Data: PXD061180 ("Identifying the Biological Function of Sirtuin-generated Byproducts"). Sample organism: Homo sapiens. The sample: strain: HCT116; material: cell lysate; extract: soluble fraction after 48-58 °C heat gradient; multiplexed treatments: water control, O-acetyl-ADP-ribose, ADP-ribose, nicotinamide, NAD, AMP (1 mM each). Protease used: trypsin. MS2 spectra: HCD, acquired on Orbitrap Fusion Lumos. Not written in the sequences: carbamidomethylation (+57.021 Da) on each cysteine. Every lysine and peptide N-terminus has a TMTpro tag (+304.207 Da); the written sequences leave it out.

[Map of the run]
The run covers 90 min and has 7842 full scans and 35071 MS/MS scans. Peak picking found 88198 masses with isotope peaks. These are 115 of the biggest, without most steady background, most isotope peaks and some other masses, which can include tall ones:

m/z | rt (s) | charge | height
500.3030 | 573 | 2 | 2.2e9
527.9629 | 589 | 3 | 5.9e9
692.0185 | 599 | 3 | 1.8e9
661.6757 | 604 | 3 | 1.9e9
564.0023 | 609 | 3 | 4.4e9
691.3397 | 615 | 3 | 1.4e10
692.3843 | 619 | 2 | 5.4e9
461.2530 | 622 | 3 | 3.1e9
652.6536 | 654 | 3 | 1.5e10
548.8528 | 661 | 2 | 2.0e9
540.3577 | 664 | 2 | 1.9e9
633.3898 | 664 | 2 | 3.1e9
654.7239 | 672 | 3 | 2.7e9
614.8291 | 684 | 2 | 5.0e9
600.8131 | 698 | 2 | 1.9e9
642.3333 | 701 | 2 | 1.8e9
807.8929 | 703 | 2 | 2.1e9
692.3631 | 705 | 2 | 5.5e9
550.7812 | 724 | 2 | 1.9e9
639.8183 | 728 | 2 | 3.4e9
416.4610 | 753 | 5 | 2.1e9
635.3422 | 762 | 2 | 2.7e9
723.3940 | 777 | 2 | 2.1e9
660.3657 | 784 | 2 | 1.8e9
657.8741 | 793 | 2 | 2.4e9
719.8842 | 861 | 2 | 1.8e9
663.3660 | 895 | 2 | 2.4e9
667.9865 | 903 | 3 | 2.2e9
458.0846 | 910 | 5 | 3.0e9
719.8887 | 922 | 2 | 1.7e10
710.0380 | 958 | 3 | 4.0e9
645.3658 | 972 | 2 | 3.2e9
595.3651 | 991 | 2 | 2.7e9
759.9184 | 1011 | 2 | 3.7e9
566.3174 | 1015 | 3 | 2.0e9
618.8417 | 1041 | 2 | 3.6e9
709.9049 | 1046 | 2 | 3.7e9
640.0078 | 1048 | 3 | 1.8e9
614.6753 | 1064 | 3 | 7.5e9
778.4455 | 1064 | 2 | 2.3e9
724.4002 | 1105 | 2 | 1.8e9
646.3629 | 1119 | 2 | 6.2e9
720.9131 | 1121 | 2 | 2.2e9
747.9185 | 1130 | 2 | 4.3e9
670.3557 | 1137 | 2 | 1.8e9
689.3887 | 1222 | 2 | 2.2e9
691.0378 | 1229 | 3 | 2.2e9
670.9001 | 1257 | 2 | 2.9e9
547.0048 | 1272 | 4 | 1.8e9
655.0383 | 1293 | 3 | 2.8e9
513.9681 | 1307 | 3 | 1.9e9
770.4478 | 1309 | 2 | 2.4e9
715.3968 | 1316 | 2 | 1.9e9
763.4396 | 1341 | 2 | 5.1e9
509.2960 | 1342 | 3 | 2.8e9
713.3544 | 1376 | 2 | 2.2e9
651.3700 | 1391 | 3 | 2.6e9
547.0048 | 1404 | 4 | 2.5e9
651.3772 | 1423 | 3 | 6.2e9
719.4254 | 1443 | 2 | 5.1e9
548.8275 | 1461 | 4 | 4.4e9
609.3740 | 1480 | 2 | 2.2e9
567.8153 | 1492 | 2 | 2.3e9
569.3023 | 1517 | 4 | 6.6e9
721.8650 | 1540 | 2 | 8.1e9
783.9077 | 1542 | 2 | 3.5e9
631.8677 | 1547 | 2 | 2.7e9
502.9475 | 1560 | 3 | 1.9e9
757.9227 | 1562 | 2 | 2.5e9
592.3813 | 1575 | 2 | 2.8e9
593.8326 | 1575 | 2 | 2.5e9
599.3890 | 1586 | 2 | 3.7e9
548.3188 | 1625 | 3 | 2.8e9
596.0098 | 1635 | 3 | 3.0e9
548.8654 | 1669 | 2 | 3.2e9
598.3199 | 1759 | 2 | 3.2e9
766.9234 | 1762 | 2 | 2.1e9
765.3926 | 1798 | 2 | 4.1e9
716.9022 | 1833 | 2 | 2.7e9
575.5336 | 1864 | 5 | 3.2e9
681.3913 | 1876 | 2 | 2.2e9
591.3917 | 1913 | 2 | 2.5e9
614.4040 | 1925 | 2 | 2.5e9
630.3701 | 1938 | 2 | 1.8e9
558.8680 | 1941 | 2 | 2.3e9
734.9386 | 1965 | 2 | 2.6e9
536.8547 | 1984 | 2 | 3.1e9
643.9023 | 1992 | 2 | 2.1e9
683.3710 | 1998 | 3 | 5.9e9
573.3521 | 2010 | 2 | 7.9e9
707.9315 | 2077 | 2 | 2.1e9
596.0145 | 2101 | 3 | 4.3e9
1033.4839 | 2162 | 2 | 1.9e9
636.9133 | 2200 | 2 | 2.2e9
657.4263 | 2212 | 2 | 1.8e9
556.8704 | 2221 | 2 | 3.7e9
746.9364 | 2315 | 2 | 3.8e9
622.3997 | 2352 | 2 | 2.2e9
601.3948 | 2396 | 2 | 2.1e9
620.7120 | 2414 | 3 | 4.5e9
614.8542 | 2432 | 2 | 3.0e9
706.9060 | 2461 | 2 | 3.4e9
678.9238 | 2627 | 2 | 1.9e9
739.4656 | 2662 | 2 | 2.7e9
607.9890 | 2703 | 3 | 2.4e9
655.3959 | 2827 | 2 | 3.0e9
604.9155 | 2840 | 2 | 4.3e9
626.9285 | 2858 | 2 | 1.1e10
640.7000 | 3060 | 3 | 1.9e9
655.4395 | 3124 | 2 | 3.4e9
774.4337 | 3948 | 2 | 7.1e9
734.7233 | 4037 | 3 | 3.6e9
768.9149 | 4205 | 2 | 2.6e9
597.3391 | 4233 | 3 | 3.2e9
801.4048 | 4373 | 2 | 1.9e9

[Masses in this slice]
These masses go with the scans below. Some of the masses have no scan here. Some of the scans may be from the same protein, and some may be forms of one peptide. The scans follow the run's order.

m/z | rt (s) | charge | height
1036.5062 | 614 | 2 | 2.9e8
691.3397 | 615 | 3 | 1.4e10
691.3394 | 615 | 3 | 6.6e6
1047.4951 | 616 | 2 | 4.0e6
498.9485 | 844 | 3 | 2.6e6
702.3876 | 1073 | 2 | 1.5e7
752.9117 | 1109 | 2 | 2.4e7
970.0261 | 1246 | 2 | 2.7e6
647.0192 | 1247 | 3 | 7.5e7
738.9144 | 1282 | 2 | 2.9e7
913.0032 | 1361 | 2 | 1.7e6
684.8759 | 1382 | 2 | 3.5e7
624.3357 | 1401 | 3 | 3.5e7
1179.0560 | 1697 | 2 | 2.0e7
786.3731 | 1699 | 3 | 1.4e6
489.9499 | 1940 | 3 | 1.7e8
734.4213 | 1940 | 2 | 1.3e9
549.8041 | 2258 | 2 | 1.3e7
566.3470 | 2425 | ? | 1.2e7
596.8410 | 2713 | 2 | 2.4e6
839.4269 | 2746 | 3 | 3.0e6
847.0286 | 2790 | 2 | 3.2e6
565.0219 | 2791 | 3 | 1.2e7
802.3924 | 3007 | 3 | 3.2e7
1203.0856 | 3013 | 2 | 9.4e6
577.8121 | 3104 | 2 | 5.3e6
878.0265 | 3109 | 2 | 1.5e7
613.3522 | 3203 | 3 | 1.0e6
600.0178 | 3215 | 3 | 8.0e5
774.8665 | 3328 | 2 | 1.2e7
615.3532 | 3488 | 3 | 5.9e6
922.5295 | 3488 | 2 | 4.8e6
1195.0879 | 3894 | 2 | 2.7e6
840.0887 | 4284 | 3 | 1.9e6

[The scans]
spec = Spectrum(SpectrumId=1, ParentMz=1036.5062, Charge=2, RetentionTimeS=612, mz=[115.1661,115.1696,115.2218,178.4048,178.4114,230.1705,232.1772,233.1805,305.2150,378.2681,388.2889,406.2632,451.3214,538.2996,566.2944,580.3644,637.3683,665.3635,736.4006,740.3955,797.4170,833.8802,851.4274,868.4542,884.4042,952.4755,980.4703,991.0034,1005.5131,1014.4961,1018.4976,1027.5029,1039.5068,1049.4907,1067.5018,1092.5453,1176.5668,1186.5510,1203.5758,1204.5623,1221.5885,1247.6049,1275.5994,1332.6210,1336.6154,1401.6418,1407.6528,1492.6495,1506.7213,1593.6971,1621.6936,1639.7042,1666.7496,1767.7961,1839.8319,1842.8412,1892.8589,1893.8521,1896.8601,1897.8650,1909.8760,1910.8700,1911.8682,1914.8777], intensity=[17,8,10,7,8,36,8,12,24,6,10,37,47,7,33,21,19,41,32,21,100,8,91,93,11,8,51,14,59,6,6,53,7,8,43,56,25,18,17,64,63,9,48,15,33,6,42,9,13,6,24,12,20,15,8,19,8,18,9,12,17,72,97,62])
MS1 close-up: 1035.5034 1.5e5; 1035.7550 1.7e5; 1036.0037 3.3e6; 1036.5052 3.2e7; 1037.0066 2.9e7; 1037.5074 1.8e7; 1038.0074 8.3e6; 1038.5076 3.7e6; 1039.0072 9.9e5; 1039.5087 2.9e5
Likeliest peptide: TCVADESHAGCEK
ID confidence: 0.99
What each peak is:
  305.2150 tag ion
  378.2681 a1
  406.2632 b1
  451.3214 y1
  538.2996 a2
  566.2944 b2
  580.3644 y2
  637.3683 a3
  665.3635 b3
  736.4006 b4
  740.3955 y3
  797.4170 y4
  833.8802 y12^2
  851.4274 b5
  868.4542 y5
  952.4755 a6
  980.4703 b6
  1005.5131 y6
  1027.5029 parent-H2O^2
  1039.5068 a7
  1049.4907 b7-H2O
  1067.5018 b7
  1092.5453 y7
  1176.5668 a8
  1186.5510 b8-H2O
  1203.5758 y8-H2O
  1204.5623 b8
  1221.5885 y8
  1247.6049 a9
  1275.5994 b9
  1332.6210 b10
  1336.6154 y9
  1407.6528 y10
  1492.6495 b11
  1506.7213 y11
  1593.6971 a12
  1621.6936 b12
  1666.7496 y12

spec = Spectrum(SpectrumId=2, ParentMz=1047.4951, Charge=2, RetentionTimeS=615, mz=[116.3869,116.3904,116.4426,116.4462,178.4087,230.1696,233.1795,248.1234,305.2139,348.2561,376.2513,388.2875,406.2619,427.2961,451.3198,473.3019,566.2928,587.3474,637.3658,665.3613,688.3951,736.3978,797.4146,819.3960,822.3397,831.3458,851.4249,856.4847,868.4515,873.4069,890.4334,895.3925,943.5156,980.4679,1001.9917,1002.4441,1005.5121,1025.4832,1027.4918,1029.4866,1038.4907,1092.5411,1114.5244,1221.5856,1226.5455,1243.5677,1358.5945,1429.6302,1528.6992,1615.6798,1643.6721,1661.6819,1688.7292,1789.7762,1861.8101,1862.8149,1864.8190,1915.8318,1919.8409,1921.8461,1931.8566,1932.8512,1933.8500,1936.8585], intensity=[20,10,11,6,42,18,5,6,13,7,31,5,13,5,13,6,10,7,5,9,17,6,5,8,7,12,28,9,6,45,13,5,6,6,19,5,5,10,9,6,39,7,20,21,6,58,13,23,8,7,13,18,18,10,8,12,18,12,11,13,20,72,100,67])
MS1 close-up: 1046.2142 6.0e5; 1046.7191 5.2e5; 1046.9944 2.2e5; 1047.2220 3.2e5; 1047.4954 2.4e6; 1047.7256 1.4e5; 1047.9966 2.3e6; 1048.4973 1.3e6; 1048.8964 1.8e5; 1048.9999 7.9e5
Compared with scan 1, the neutral mass is about 21.98 Da heavier. Shared peaks include scan 1's b1, b2, b3, b4, b5, b6 and y1. Moved by the same mass: that scan's b12 to 1643.6721, y4 to 819.3960, y5 to 890.4334, y6 to 1027.4918, y7 to 1114.5244.
Likeliest peptide: TCVADESHAGCEK plus a sodium ion in place of a proton (+21.982 Da), site not determined
ID confidence: 0.90
What each peak is:
  305.2139 tag ion
  406.2619 b1
  451.3198 y1
  566.2928 b2
  637.3658 a3
  665.3613 b3
  736.3978 b4
  819.3960 y4
  822.3397 b12^2
  851.4249 b5
  873.4069 y5-NH3
  890.4334 y5
  980.4679 b6
  1027.4918 y6
  1038.4907 parent-H2O^2
  1114.5244 y7
  1226.5455 y8-NH3
  1243.5677 y8
  1358.5945 y9
  1429.6302 y10
  1528.6992 y11
  1615.6798 a12
  1643.6721 b12
  1688.7292 y12

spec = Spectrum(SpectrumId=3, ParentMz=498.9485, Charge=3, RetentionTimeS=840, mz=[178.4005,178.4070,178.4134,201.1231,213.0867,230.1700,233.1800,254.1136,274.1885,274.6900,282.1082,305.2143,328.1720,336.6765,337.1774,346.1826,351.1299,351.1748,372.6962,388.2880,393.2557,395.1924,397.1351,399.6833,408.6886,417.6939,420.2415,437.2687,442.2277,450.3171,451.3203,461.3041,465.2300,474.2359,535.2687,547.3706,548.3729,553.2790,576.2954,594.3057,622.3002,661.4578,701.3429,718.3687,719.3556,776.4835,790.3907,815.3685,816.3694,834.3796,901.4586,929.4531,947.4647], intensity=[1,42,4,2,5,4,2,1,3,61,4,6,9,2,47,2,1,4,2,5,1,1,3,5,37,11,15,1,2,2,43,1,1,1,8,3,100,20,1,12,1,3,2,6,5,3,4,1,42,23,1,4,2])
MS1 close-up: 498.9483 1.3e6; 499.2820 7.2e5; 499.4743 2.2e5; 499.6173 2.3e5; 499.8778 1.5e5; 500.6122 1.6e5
Likeliest peptide: DDSPDLPK
ID confidence: 0.99
What each peak is:
  213.0867 internal PD
  274.6900 y2^2
  305.2143 tag ion
  420.2415 b1
  437.2687 y5^2
  451.3203 y1
  535.2687 b2
  548.3729 y2
  594.3057 a3
  622.3002 b3
  661.4578 y3
  701.3429 b4-H2O
  719.3556 b4
  776.4835 y4
  816.3694 b5-H2O
  834.3796 b5
  929.4531 b6-H2O
  947.4647 b6

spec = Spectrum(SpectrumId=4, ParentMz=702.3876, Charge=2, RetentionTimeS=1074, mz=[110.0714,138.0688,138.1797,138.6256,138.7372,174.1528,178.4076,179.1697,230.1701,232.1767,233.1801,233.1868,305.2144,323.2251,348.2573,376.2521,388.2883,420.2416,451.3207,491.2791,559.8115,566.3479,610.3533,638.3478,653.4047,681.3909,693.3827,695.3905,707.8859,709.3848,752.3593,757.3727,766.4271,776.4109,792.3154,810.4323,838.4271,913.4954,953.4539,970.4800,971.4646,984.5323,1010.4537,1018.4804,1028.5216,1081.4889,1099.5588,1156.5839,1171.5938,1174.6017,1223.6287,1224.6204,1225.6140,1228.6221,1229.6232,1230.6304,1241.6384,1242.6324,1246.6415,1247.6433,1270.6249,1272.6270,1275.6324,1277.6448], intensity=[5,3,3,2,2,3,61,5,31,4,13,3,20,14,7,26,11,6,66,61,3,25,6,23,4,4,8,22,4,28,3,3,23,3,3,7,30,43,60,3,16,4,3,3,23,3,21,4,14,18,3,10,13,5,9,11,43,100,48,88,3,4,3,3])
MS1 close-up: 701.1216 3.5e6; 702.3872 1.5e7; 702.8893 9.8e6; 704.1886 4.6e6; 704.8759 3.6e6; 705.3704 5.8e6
Likeliest peptide: ADFAEDK
ID confidence: 0.99
What each peak is:
  305.2144 tag ion
  348.2573 a1
  376.2521 b1
  451.3207 y1
  491.2791 b2
  566.3479 y2
  610.3533 a3
  638.3478 b3
  681.3909 a4
  693.3827 parent-H2O^2
  695.3905 y3
  709.3848 b4
  766.4271 y4
  810.4323 a5
  838.4271 b5
  913.4954 y5
  953.4539 b6
  1028.5216 y6

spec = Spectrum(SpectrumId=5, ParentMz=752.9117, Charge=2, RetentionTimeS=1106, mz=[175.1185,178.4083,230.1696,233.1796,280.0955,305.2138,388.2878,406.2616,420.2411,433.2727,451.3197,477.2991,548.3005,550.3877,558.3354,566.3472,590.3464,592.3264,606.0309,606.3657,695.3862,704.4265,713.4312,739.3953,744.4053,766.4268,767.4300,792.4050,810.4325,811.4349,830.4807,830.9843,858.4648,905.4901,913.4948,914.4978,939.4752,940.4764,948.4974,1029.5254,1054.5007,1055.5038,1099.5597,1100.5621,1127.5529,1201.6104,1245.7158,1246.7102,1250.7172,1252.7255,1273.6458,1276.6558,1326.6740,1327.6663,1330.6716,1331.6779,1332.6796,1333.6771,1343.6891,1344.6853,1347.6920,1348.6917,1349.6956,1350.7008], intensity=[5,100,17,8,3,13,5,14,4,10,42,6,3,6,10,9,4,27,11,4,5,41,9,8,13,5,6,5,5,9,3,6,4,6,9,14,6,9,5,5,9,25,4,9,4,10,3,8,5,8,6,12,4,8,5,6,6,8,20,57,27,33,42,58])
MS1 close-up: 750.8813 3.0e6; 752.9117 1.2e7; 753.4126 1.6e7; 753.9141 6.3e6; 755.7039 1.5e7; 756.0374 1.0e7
Relative to scan 4, the neutral mass is about 101.05 Da heavier. Recurring here: scan 4's y1, y2, y3, y4 and y5. Shifted by that mass: scan 4's b1 to 477.2991 (b2 here), b2 to 592.3264 (b3 here), b3 to 739.3953 (b4 here), b4 to 810.4325 (b5 here), b5 to 939.4752 (b6 here).
Likeliest peptide: TADFAEDK
ID confidence: 0.99
What each peak is:
  305.2138 tag ion
  406.2616 b1
  451.3197 y1
  477.2991 b2
  566.3472 y2
  592.3264 b3
  695.3862 y3
  739.3953 b4
  766.4268 y4
  810.4325 b5
  913.4948 y5
  939.4752 b6
  1054.5007 b7
  1099.5597 y7

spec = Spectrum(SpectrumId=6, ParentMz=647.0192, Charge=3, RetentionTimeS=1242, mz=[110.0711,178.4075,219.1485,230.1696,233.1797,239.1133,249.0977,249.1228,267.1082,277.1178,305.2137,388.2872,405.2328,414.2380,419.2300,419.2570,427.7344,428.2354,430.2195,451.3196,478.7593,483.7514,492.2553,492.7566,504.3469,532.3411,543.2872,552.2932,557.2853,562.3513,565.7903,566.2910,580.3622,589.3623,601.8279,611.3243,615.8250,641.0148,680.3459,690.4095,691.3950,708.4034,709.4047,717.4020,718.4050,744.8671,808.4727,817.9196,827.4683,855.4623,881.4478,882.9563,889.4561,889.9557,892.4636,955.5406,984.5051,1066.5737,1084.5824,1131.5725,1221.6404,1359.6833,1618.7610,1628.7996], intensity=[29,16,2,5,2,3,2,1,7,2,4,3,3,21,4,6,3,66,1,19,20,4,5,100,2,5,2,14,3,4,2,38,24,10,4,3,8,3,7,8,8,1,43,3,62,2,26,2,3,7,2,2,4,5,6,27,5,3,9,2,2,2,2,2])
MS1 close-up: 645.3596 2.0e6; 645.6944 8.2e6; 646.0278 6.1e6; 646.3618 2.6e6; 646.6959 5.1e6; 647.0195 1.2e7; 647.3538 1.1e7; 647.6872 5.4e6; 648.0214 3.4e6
Likeliest peptide: NLGEHEFVEEK
ID confidence: 0.99
What each peak is:
  110.0711 immonium H
  239.1133 internal EH-CO
  249.0977 internal EH-H2O
  249.1228 internal EF-CO
  267.1082 internal EH
  277.1178 internal EF
  305.2137 tag ion
  419.2300 b5-H2O^2
  419.2570 b1
  428.2354 b5^2
  451.3196 y1
  483.7514 b6-H2O^2
  492.7566 b6^2
  504.3469 a2
  532.3411 b2
  557.2853 b7-H2O^2
  562.3513 y2-H2O
  566.2910 b7^2
  580.3622 y2
  589.3623 b3
  611.3243 y7^2
  615.8250 b8^2
  641.0148 parent-H2O^3
  680.3459 b9^2
  690.4095 a4
  691.3950 y3-H2O
  709.4047 y3
  718.4050 b4
  744.8671 b10^2
  808.4727 y4
  827.4683 a5
  855.4623 b5
  955.5406 y5
  984.5051 b6
  1066.5737 y6-H2O
  1084.5824 y6
  1131.5725 b7
  1221.6404 y7
  1359.6833 b9

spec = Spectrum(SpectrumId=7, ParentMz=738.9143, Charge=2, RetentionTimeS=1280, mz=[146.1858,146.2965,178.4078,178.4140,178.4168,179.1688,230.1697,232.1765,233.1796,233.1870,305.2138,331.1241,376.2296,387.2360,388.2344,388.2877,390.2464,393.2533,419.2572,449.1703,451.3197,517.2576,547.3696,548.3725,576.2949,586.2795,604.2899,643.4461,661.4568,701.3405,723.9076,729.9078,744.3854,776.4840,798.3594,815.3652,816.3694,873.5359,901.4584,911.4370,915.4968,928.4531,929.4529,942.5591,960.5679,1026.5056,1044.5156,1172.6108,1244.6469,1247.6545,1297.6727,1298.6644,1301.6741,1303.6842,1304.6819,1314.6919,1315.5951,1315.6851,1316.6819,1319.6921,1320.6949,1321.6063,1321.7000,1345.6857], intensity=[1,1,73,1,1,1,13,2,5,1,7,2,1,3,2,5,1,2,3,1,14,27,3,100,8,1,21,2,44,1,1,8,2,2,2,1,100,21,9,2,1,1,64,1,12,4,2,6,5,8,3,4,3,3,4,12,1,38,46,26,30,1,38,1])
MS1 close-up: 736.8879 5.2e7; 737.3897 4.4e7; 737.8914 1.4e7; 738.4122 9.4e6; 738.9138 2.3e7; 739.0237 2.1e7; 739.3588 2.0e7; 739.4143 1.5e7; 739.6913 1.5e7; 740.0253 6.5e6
Compared with scan 3, the neutral mass is about 18.01 Da lighter. The peaks in common include that scan's y1, y2, y3 and y4. Shifted by that mass: that scan's b2 to 517.2576, b3 to 604.2899, b4 to 701.3405, b5 to 816.3694, b6 to 929.4529.
Likeliest peptide: D[Dehydrated]DSPDLPK
ID confidence: 0.50
Alternative assignments: DD[Dehydrated]SPDLPK [0.40]
Same sequence; the site is what is uncertain.
What each peak is for the leading candidate:
  305.2138 tag ion
  451.3197 y1
  517.2576 b2
  548.3725 y2
  576.2949 a3
  586.2795 b3-H2O
  604.2899 b3
  643.4461 y3-H2O
  661.4568 y3
  701.3405 b4
  729.9078 parent-H2O^2
  776.4840 y4
  798.3594 b5-H2O
  816.3694 b5
  873.5359 y5
  901.4584 a6
  911.4370 b6-H2O
  929.4529 b6
  942.5591 y6-H2O
  960.5679 y6
  1026.5056 b7

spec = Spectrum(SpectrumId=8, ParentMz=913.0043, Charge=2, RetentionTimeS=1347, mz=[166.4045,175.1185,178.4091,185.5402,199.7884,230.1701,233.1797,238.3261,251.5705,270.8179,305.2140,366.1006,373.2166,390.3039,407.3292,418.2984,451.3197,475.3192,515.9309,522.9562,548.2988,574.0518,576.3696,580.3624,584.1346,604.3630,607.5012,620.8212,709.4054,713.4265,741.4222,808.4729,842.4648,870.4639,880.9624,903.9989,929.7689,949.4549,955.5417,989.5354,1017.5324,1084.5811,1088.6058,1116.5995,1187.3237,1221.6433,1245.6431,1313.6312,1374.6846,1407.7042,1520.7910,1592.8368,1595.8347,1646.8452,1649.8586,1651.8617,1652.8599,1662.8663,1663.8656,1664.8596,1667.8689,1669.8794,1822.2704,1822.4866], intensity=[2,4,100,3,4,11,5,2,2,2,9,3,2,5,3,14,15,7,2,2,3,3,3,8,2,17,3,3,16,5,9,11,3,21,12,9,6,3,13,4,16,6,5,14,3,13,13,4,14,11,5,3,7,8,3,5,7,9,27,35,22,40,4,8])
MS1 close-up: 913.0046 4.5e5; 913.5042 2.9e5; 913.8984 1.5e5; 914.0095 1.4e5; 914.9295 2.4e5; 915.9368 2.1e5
Relative to scan 6, this peptide measures about 114.04 Da lighter. Shared peaks include that scan's y1, y2, y3, y4, y5, y6 and y7. Moved by the same mass: that scan's b2 to 418.2984 (b1 here), b3 to 475.3192 (b2 here), b4 to 604.3630 (b3 here), b5 to 741.4222 (b4 here), b6 to 870.4639 (b5 here).
Likeliest peptide: LGEHEFVEEK
ID confidence: 0.99
What each peak is:
  305.2140 tag ion
  390.3039 a1
  418.2984 b1
  451.3197 y1
  475.3192 b2
  576.3696 a3
  580.3624 y2
  604.3630 b3
  709.4054 y3
  713.4265 a4
  741.4222 b4
  808.4729 y4
  842.4648 a5
  870.4639 b5
  903.9989 parent-H2O^2
  955.5417 y5
  989.5354 a6
  1017.5324 b6
  1084.5811 y6
  1088.6058 a7
  1116.5995 b7
  1221.6433 y7
  1245.6431 b8
  1374.6846 b9
  1407.7042 y9

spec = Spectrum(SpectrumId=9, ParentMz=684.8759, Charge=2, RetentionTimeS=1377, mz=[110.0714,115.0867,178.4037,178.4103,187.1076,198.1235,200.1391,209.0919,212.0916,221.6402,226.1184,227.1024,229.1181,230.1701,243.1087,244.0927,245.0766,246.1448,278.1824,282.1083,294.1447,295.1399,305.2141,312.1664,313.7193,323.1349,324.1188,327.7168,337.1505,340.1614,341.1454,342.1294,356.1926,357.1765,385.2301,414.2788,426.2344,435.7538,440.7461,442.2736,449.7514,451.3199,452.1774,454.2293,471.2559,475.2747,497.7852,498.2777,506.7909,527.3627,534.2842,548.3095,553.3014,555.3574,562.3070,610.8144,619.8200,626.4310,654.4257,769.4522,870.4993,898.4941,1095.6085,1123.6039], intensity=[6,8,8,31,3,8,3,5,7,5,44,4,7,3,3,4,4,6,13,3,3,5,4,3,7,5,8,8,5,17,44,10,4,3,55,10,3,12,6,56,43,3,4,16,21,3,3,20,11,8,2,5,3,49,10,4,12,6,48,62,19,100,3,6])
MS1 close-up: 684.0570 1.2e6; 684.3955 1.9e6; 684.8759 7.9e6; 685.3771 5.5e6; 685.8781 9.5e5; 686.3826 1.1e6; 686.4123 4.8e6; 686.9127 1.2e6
Likeliest peptide: HLVDEPQNL
ID confidence: 0.99
What each peak is:
  110.0714 immonium H
  198.1235 internal PQ-CO
  209.0919 internal EP-H2O
  226.1184 internal PQ
  227.1024 internal EP
  229.1181 y2-NH3
  243.1087 internal QN
  245.0766 internal DE
  246.1448 y2
  305.2141 tag ion
  324.1188 internal DEP-H2O
  340.1614 internal PQN
  342.1294 internal DEP
  356.1926 y3-H2O
  357.1765 y3-NH3
  385.2301 b4^2
  414.2788 a1
  440.7461 b5-H2O^2
  442.2736 b1
  449.7514 b5^2
  454.2293 y4-NH3
  471.2559 y4
  498.2777 b6^2
  527.3627 a2
  553.3014 b7-H2O^2
  555.3574 b2
  562.3070 b7^2
  610.8144 b8-NH3^2
  626.4310 a3
  654.4257 b3
  769.4522 b4
  870.4993 a5
  898.4941 b5
  1095.6085 a7
  1123.6039 b7

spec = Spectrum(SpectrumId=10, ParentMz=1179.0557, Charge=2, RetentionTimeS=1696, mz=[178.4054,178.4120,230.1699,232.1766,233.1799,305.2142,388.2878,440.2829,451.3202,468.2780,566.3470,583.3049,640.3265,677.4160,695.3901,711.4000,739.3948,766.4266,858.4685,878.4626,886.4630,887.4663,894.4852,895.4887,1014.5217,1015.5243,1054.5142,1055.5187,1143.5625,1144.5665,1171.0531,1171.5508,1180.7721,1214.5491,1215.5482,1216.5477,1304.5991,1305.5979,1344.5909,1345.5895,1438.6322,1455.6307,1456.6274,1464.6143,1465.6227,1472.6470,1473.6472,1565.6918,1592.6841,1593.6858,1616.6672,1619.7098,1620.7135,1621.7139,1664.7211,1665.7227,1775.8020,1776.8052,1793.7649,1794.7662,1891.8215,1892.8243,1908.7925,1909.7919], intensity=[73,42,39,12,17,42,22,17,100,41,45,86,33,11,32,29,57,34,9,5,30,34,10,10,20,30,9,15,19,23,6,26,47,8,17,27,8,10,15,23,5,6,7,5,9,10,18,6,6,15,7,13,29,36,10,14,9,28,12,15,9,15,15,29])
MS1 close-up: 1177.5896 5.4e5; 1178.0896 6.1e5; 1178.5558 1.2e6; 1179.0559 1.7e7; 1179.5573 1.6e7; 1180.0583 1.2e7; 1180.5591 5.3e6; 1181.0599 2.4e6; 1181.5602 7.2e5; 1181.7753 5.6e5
Likeliest peptide: YN[Deamidated]GVFQECCQAEDK
ID confidence: 0.99
What each peak is:
  305.2142 tag ion
  440.2829 a1
  451.3202 y1
  468.2780 b1
  566.3470 y2
  583.3049 b2
  640.3265 b3
  695.3901 y3
  711.4000 a4
  739.3948 b4
  766.4266 y4
  858.4685 a5
  886.4630 b5
  887.4663 b5 13C
  894.4852 y5
  895.4887 y5 13C
  1014.5217 b6
  1054.5142 y6
  1143.5625 b7
  1144.5665 b7 13C
  1214.5491 y7

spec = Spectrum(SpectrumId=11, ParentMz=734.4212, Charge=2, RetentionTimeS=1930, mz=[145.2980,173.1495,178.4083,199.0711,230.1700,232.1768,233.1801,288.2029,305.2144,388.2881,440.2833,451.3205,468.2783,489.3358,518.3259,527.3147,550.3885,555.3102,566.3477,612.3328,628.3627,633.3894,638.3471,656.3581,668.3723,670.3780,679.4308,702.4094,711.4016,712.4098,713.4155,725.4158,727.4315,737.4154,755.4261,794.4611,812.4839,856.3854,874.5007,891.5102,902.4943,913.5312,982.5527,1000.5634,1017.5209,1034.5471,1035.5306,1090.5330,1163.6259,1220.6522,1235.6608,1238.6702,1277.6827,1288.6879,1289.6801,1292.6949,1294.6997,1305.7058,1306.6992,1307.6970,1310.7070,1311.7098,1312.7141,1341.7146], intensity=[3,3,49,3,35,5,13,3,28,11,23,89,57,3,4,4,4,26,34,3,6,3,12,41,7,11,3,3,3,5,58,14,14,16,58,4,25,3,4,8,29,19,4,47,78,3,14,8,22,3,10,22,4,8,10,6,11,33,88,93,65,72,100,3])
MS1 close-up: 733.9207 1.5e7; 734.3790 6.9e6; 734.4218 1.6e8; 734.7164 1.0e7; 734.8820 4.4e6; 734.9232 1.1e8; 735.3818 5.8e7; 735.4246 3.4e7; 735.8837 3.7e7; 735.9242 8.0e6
Likeliest peptide: YSTVFDK
ID confidence: 0.99
What each peak is:
  305.2144 tag ion
  440.2833 a1
  451.3205 y1
  468.2783 b1
  527.3147 a2
  555.3102 b2
  566.3477 y2
  628.3627 a3
  638.3471 b3-H2O
  656.3581 b3
  713.4155 y3
  725.4158 parent-H2O^2
  727.4315 a4
  737.4154 b4-H2O
  755.4261 b4
  812.4839 y4
  874.5007 a5
  902.4943 b5
  913.5312 y5
  982.5527 y6-H2O
  1000.5634 y6
  1017.5209 b6

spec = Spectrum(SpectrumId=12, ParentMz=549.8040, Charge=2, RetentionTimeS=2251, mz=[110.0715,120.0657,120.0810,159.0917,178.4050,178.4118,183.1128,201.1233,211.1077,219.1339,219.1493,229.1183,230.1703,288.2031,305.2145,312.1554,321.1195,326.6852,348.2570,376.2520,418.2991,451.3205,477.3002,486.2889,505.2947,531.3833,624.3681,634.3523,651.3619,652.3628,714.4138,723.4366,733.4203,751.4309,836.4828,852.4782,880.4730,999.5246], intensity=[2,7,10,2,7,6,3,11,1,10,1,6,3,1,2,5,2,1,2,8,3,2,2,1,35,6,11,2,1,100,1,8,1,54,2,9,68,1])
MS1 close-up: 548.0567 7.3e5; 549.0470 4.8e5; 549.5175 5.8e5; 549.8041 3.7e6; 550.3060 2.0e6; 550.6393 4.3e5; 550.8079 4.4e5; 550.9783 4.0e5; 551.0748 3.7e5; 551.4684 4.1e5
Likeliest peptide: AEFVEVT
ID confidence: 0.99
What each peak is:
  120.0657 y1
  120.0810 immonium F
  201.1233 y2-H2O
  211.1077 internal VE-H2O
  219.1339 y2
  229.1183 internal VE
  305.2145 tag ion
  348.2570 a1
  376.2520 b1
  477.3002 a2
  505.2947 b2
  624.3681 a3
  634.3523 b3-H2O
  652.3628 b3
  723.4366 a4
  733.4203 b4-H2O
  751.4309 b4
  852.4782 a5
  880.4730 b5

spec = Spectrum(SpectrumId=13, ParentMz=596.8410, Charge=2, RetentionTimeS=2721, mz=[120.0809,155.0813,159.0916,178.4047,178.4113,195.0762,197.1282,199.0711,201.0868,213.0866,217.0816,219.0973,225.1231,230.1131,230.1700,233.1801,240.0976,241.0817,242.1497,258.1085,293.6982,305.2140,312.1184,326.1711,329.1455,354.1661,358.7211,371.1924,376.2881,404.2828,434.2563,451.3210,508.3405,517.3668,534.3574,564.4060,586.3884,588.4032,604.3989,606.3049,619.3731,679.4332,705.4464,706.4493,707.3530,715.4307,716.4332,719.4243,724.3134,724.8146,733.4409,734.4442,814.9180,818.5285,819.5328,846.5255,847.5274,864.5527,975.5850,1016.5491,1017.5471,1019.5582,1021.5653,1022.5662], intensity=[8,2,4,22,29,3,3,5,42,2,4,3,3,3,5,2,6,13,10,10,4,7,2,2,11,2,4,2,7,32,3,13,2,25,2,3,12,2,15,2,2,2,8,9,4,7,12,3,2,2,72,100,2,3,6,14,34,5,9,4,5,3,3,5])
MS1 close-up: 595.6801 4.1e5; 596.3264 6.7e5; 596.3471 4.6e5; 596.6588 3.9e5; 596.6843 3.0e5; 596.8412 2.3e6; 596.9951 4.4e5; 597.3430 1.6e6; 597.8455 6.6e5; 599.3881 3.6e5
Likeliest peptide: VISELQEA
ID confidence: 0.99
What each peak is:
  201.0868 y2-H2O
  219.0973 y2
  305.2140 tag ion
  329.1455 y3-H2O
  371.1924 internal ELQ
  376.2881 a1
  404.2828 b1
  517.3668 b2
  586.3884 b3-H2O
  604.3989 b3
  705.4464 a4
  715.4307 b4-H2O
  733.4409 b4
  818.5285 a5
  846.5255 b5

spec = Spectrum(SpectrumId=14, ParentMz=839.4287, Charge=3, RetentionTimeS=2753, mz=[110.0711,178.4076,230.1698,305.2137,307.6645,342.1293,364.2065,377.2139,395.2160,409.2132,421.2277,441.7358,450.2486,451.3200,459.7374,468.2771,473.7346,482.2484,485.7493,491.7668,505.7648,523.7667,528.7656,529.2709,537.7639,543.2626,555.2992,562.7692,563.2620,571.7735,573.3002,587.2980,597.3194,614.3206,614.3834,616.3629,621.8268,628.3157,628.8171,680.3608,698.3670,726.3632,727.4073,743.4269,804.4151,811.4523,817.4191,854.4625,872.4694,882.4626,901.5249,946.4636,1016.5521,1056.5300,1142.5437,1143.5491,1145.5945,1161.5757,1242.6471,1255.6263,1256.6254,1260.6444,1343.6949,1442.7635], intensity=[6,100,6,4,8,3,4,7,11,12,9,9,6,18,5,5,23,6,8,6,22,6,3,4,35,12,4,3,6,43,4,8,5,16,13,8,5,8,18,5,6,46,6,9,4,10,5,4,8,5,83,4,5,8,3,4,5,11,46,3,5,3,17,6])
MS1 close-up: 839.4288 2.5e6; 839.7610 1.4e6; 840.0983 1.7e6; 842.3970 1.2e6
Likeliest peptide: M[Oxidation]LDHEQVTPEDPGAQFLIR
ID confidence: 0.99
What each peak is:
  110.0711 immonium H
  305.2137 tag ion
  342.1293 internal PED
  409.2132 b4^2
  473.7346 b5^2
  537.7639 b6^2
  573.3002 y10^2
  587.2980 b7^2
  616.3629 b3-CH4SO
  621.8268 y11^2
  628.8171 b8-H2O^2
  680.3608 b3
  817.4191 b4
  882.4626 b5-CH4SO
  901.5249 y8
  946.4636 b5
  1016.5521 y9
  1145.5945 y10
  1242.6471 y11
  1256.6254 b8-H2O
  1343.6949 y12
  1442.7635 y13

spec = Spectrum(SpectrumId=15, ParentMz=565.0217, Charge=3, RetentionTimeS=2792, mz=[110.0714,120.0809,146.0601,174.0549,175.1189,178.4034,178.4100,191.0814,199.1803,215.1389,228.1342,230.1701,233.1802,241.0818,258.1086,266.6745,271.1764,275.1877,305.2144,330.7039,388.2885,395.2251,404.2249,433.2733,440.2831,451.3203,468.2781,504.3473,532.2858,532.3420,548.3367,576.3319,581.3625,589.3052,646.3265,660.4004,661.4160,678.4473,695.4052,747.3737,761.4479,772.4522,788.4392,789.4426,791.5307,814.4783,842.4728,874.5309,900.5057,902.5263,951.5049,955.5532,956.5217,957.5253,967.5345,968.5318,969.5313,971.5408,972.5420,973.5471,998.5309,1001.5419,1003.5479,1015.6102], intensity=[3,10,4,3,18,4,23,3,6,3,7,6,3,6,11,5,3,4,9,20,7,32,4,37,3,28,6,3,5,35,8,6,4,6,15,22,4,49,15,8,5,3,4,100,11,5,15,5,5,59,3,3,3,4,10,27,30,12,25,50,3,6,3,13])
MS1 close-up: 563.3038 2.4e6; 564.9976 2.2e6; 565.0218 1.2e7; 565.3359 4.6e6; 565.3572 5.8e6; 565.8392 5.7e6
Likeliest peptide: QVQELIINK
ID confidence: 0.99
What each peak is:
  228.1342 internal VQ
  258.1086 internal QE
  305.2144 tag ion
  433.2733 b1
  451.3203 y1
  504.3473 a2
  532.3420 b2
  548.3367 y2-NH3
  581.3625 y7^2
  660.4004 b3
  661.4160 y3-NH3
  678.4473 y3
  761.4479 a4
  789.4426 b4
  791.5307 y4
  874.5309 a5
  902.5263 b5
  1015.6102 b6

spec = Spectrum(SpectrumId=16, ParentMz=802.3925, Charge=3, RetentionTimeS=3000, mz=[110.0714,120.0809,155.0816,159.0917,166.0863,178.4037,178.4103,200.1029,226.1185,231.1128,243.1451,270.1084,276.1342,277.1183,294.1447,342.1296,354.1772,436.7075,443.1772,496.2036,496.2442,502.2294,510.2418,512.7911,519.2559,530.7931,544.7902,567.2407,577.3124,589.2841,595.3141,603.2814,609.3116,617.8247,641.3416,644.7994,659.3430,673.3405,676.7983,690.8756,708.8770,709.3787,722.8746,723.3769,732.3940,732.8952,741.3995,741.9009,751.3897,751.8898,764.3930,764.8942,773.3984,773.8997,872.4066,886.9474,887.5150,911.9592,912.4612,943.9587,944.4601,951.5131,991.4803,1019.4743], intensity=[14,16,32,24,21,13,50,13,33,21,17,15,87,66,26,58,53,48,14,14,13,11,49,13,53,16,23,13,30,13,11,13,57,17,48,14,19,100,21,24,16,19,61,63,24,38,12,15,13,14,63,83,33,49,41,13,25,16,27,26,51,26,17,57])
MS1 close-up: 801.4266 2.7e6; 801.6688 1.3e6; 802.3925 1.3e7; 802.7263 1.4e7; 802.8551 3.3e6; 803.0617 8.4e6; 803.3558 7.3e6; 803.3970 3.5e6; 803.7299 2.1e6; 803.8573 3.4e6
Likeliest peptide: GLTM[Oxidation]LDHEQVTPEDPGAQF
ID confidence: 0.99
What each peak is:
  110.0714 immonium H
  120.0809 immonium F
  166.0863 y1
  226.1185 internal PGA
  270.1084 internal DPG
  276.1342 y2-H2O
  277.1183 y2-NH3
  294.1447 y2
  342.1296 internal PED
  354.1772 internal PGAQ
  443.1772 internal TPED
  496.2036 internal PEDPG
  502.2294 y5-NH3
  519.2559 y5
  544.7902 b7^2
  567.2407 internal PEDPGA
  609.3116 b8^2
  673.3405 b9^2
  722.8746 b10^2
  723.3769 b10^2 13C
  764.3930 b11-H2O^2
  764.8942 b11-H2O^2 13C
  773.3984 b11^2
  773.8997 b11^2 13C
  887.5150 b6-CH4SO
  943.9587 b14^2
  944.4601 b14^2 13C
  951.5131 b6

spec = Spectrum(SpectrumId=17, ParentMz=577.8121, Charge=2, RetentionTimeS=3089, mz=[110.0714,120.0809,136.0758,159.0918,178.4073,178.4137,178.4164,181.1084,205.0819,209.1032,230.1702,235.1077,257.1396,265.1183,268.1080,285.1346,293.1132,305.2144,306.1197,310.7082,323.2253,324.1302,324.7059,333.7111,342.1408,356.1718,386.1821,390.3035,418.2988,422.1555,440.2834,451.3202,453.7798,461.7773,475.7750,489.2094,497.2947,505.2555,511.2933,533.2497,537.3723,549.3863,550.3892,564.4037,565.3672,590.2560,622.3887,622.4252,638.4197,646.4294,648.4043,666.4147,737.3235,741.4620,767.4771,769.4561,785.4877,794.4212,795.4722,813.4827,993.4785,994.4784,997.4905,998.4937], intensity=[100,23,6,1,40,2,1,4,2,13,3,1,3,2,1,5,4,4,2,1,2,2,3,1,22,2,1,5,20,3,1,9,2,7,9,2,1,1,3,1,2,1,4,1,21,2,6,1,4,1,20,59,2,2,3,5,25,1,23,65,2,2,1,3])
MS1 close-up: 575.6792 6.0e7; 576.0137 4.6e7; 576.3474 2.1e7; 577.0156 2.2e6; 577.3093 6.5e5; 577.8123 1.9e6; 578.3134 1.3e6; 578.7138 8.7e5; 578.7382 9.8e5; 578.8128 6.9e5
Likeliest peptide: LFTFHAD
ID confidence: 0.99
What each peak is:
  110.0714 immonium H
  120.0809 immonium F
  181.1084 internal HA-CO
  205.0819 y2
  209.1032 internal HA
  257.1396 internal FH-CO
  285.1346 internal FH
  305.2144 tag ion
  324.1302 y3-H2O
  342.1408 y3
  356.1718 internal FHA
  386.1821 internal TFH
  390.3035 a1
  418.2988 b1
  475.7750 b5^2
  489.2094 y4
  511.2933 b6^2
  533.2497 internal FTFH
  537.3723 a2
  565.3672 b2
  590.2560 y5
  638.4197 a3
  648.4043 b3-H2O
  666.4147 b3
  737.3235 y6
  785.4877 a4
  795.4722 b4-H2O
  813.4827 b4

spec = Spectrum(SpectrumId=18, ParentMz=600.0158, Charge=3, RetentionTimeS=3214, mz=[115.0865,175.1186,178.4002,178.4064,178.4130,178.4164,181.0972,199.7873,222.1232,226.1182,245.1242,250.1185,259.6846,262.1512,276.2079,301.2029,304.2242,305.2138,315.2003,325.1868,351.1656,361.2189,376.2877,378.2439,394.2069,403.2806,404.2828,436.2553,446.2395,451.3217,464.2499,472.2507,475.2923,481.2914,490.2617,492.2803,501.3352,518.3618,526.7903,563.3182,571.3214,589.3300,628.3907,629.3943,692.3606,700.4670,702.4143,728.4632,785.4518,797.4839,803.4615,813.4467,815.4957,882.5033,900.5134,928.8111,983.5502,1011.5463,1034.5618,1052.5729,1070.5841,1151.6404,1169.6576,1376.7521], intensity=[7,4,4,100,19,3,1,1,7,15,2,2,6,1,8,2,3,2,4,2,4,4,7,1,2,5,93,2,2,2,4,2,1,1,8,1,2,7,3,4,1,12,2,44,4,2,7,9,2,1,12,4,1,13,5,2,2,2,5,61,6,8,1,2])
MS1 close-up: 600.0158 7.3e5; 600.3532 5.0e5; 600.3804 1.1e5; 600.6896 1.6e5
Likeliest peptide: unknown

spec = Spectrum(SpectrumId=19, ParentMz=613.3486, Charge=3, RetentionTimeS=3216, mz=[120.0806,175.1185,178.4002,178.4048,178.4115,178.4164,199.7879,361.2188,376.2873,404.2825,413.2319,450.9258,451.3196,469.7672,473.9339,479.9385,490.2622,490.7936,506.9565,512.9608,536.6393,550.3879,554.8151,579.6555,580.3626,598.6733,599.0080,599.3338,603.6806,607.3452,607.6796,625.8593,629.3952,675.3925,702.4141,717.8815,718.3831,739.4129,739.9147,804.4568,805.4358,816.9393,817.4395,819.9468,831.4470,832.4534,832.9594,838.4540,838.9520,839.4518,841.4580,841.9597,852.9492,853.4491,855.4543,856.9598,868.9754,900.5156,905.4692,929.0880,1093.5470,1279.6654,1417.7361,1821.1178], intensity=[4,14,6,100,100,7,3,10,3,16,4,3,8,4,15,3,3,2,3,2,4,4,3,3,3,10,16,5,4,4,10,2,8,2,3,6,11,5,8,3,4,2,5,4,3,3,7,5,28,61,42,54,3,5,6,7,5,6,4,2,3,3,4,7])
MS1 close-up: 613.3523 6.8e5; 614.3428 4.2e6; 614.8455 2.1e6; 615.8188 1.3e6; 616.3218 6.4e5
Likeliest peptide: not identified

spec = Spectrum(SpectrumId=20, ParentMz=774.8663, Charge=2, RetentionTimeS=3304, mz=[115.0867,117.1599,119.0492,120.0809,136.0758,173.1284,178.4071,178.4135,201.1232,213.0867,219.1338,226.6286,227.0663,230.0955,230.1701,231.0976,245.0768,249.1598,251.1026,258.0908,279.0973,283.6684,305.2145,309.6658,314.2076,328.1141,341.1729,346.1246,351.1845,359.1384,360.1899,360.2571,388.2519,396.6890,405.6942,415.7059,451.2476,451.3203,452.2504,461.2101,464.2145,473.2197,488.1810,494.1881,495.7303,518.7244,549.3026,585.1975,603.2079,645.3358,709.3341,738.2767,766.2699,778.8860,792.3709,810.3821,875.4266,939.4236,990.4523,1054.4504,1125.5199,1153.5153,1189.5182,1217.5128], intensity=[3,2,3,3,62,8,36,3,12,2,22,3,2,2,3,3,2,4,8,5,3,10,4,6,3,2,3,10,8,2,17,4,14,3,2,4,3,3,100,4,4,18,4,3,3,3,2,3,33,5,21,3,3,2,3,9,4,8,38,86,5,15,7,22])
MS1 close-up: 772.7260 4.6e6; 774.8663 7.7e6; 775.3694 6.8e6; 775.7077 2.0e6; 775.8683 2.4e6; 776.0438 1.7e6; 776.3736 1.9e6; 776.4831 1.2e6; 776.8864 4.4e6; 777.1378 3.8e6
Likeliest peptide: M[Oxidation]PCTEDYLSL
ID confidence: 0.99
What each peak is:
  136.0758 immonium Y
  201.1232 y2-H2O
  213.0867 internal TE-H2O
  219.1338 y2
  227.0663 internal ED-H2O
  230.0955 internal PC-CO
  231.0976 internal TE
  245.0768 internal ED
  251.1026 internal DY-CO
  258.0908 internal PC
  279.0973 internal DY
  305.2145 tag ion
  314.2076 y3-H2O
  328.1141 internal TED-H2O
  346.1246 internal TED
  359.1384 internal PCT
  452.2504 b1
  488.1810 internal PCTE
  549.3026 b2
  603.2079 internal PCTED
  645.3358 b3-CH4SO
  709.3341 b3
  766.2699 internal PCTEDY
  792.3709 b4-H2O
  810.3821 b4
  875.4266 b5-CH4SO
  939.4236 b5
  990.4523 b6-CH4SO
  1054.4504 b6
  1153.5153 b7-CH4SO
  1189.5182 a7
  1217.5128 b7

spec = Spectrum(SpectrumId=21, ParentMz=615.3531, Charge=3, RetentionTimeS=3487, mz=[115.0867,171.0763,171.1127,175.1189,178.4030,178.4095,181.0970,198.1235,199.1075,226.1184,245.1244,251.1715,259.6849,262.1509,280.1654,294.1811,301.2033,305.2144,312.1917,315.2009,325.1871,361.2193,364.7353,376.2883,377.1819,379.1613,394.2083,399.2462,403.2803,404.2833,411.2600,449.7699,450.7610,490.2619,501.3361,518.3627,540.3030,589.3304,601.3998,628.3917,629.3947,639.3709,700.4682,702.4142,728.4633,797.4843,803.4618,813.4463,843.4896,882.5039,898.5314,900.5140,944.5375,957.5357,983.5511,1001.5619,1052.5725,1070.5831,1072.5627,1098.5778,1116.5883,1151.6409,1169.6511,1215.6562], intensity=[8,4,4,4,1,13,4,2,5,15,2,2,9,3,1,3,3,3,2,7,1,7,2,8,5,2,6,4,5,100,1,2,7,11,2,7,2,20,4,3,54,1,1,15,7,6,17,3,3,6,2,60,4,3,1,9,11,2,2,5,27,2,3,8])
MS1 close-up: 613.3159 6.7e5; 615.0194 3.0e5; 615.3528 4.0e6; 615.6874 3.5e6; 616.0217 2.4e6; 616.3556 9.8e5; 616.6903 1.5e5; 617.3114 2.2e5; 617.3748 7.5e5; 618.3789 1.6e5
Likeliest peptide: VPQVS[Formyl]TPTLVEVSR
ID confidence: 0.90
What each peak is:
  171.1127 internal TP-CO
  175.1189 y1
  181.0970 internal TP-H2O
  198.1235 internal PQ-CO
  199.1075 internal TP
  226.1184 internal PQ
  245.1244 y2-NH3
  262.1509 y2
  294.1811 internal PTL-H2O
  305.2144 tag ion
  312.1917 internal PTL
  325.1871 internal PQV
  361.2193 y3
  376.2883 a1
  404.2833 b1
  411.2600 internal PTLV
  450.7610 y8^2
  490.2619 y4
  501.3361 b2
  540.3030 internal PTLVE
  589.3304 y5
  601.3998 a3
  629.3947 b3
  639.3709 internal PTLVEV
  700.4682 a4
  702.4142 y6
  728.4633 b4
  803.4618 y7
  843.4896 b5
  882.5039 y8-H2O
  900.5140 y8
  944.5375 b6
  983.5511 y9-H2O
  1001.5619 y9
  1098.5778 y10-H2O
  1116.5883 y10
  1215.6562 y11

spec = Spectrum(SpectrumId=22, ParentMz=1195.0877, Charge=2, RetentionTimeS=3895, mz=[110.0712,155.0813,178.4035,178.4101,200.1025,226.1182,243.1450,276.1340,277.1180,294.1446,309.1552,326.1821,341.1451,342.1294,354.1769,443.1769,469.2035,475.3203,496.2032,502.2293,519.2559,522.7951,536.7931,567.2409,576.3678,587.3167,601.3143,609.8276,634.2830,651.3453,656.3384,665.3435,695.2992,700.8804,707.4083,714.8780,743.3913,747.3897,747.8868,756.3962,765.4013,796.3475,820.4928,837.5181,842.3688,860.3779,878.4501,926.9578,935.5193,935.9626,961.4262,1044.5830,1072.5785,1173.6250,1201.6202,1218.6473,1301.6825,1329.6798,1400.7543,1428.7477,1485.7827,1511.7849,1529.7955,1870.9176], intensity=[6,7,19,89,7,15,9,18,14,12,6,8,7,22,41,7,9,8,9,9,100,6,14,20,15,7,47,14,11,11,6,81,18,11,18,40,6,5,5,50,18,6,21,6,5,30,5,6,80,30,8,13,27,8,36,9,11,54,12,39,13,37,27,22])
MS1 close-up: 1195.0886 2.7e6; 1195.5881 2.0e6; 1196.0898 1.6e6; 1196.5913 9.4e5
Against scan 16, this peptide measures about 15.99 Da lighter. Shared peaks include scan 16's y2 and y5. Shifted by that mass, divided by the ion's charge: that scan's b6 to 935.5193, b9^2 to 665.3435, b10^2 to 714.8780, b11^2 to 765.4013, b14^2 to 935.9626.
Likeliest peptide: GLTMLDHEQVTPEDPGAQF
ID confidence: 0.99
What each peak is:
  110.0712 immonium H
  155.0813 internal PG
  200.1025 internal AQ
  226.1182 internal PGA
  276.1340 y2-H2O
  277.1180 y2-NH3
  294.1446 y2
  341.1451 internal DPGA
  342.1294 internal PED
  354.1769 internal PGAQ
  443.1769 internal TPED
  475.3203 b2
  496.2032 internal PEDPG
  502.2293 y5-NH3
  519.2559 y5
  567.2409 internal PEDPGA
  576.3678 b3
  634.2830 y6
  656.3384 b9-H2O^2
  665.3435 b9^2
  707.4083 b4
  714.8780 b10^2
  756.3962 b11-H2O^2
  765.4013 b11^2
  820.4928 b5
  842.3688 y8-H2O
  860.3779 y8
  878.4501 b13^2
  926.9578 b14-H2O^2
  935.5193 b6
  935.9626 b14^2
  961.4262 y9
  1044.5830 a7
  1072.5785 b7
  1173.6250 a8
  1201.6202 b8
  1301.6825 a9
  1329.6798 b9
  1400.7543 a10
  1428.7477 b10
  1511.7849 b11-H2O
  1529.7955 b11
  1870.9176 b14

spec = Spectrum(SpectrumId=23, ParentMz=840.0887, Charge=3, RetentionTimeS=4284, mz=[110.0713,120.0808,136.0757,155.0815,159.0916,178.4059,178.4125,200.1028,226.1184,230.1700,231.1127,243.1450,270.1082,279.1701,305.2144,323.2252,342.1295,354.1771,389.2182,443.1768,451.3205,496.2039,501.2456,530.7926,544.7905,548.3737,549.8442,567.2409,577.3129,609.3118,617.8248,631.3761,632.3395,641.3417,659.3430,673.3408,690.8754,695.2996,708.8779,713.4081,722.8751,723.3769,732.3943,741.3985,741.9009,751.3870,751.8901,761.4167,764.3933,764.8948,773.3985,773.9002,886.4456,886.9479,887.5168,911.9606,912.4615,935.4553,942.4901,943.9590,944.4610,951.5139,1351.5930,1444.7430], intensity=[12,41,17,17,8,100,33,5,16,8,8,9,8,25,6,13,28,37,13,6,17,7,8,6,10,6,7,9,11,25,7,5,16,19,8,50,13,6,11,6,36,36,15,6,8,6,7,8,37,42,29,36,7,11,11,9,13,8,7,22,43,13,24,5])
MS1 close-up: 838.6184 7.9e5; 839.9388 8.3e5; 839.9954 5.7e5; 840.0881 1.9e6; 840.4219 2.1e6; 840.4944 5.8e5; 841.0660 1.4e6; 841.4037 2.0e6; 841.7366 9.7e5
Compared with scan 16, the neutral mass is about 113.09 Da heavier. The peaks in common include scan 16's b6, b7^2, b8^2, b9^2, b10^2, b11^2 and b14^2. Moved by the same mass: that scan's y1 to 279.1701 (y2 here), y5 to 632.3395 (y6 here).
Likeliest peptide: GLTM[Oxidation]LDHEQVTPEDPGAQFL
ID confidence: 0.80
Alternative assignments: something else [0.20]
What each peak is:
  110.0713 immonium H
  120.0808 immonium F
  226.1184 internal PGA
  270.1082 internal DPG
  279.1701 y2
  305.2144 tag ion
  342.1295 internal PED
  354.1771 internal PGAQ
  389.2182 y3-H2O
  443.1768 internal TPED
  496.2039 internal PEDPG
  501.2456 internal PGAQF
  544.7905 b7^2
  548.3737 a3
  567.2409 internal PEDPGA
  609.3118 b8^2
  632.3395 y6
  673.3408 b9^2
  722.8751 b10^2
  723.3769 b10^2 13C
  764.3933 b11-H2O^2
  764.8948 b11-H2O^2 13C
  773.3985 b11^2
  773.9002 b11^2 13C
  886.4456 b13^2
  886.9479 b13^2 13C
  887.5168 b6-CH4SO
  935.4553 b14-NH3^2
  943.9590 b14^2
  944.4610 b14^2 13C
  951.5139 b6
  1444.7430 b10

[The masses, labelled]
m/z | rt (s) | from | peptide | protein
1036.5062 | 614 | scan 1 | TCVADESHAGCEK | ALB of Bos taurus, a contaminant
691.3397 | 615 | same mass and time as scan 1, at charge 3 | TCVADESHAGCEK | ALB of Bos taurus, a contaminant
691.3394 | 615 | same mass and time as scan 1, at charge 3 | TCVADESHAGCEK | ALB of Bos taurus, a contaminant
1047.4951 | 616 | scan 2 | TCVADESHAGCEK + a sodium ion in place of a proton (+21.982 Da) (site open) | ALB of Bos taurus, a contaminant
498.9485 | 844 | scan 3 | DDSPDLPK | ALB of Bos taurus, a contaminant
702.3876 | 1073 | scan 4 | ADFAEDK | ALB of Bos taurus, a contaminant
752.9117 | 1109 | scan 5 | TADFAEDK | ALB of Bos taurus, a contaminant
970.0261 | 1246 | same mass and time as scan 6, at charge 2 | NLGEHEFVEEK | SAE1
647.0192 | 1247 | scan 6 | NLGEHEFVEEK | SAE1
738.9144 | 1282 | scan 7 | D[Dehydrated]DSPDLPK (site uncertain) | ALB of Bos taurus, a contaminant
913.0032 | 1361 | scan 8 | LGEHEFVEEK | SAE1
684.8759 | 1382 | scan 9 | HLVDEPQNL | ALB of Bos taurus, a contaminant
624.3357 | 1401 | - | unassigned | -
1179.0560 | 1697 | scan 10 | YN[Deamidated]GVFQECCQAEDK | ALB of Bos taurus, a contaminant
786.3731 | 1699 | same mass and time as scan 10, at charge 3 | YN[Deamidated]GVFQECCQAEDK | ALB of Bos taurus, a contaminant
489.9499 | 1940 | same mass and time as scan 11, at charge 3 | YSTVFDK | ALB of Bos taurus, a contaminant
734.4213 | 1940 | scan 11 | YSTVFDK | ALB of Bos taurus, a contaminant
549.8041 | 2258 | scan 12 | AEFVEVT | ALB of Bos taurus, a contaminant
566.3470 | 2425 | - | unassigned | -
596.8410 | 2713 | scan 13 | VISELQEA | SYMPK
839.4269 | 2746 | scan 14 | M[Oxidation]LDHEQVTPEDPGAQFLIR | SAE1
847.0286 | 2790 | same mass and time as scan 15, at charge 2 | QVQELIINK | SYMPK
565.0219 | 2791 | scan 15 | QVQELIINK | SYMPK
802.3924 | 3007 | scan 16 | GLTM[Oxidation]LDHEQVTPEDPGAQF | SAE1
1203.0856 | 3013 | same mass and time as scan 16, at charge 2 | GLTM[Oxidation]LDHEQVTPEDPGAQF | SAE1
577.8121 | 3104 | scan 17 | LFTFHAD | ALB of Bos taurus, a contaminant
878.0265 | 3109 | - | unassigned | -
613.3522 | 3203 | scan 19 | unassigned | -
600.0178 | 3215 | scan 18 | unassigned | -
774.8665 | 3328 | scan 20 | M[Oxidation]PCTEDYLSL | ALB of Bos taurus, a contaminant
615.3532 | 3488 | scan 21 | VPQVS[Formyl]TPTLVEVSR | ALB of Bos taurus, a contaminant
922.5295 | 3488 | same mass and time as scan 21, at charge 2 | VPQVS[Formyl]TPTLVEVSR | ALB of Bos taurus, a contaminant
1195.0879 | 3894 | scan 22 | GLTMLDHEQVTPEDPGAQF | SAE1
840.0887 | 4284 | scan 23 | GLTM[Oxidation]LDHEQVTPEDPGAQFL (uncertain) | SAE1, if the peptide is right

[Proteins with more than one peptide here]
- Scans 1, 2, 3, 4, 5, 7, 9, 10, 11, 12, 17, 20 and 21: 11 peptides of Albumin (ALB, P02769, Bos taurus), a common contaminant. These scans cover residues 76-88, 131-138, 184-197, 249-255, 329-336, 393-399, 402-410, 438-451, 469-478 and 529-535 of its 607 residues.
- Scans 6, 8, 14, 16 and 22: 4 peptides of SUMO-activating enzyme subunit 1 (SAE1, Q9UBE0). These scans cover residues 62-83 and 168-178 of its 346 residues. Scan 23 may belong here too.
- Scans 13 and 15: 2 peptides of Symplekin (SYMPK, Q92797). These scans cover residues 57-65 and 149-156 of its 1274 residues.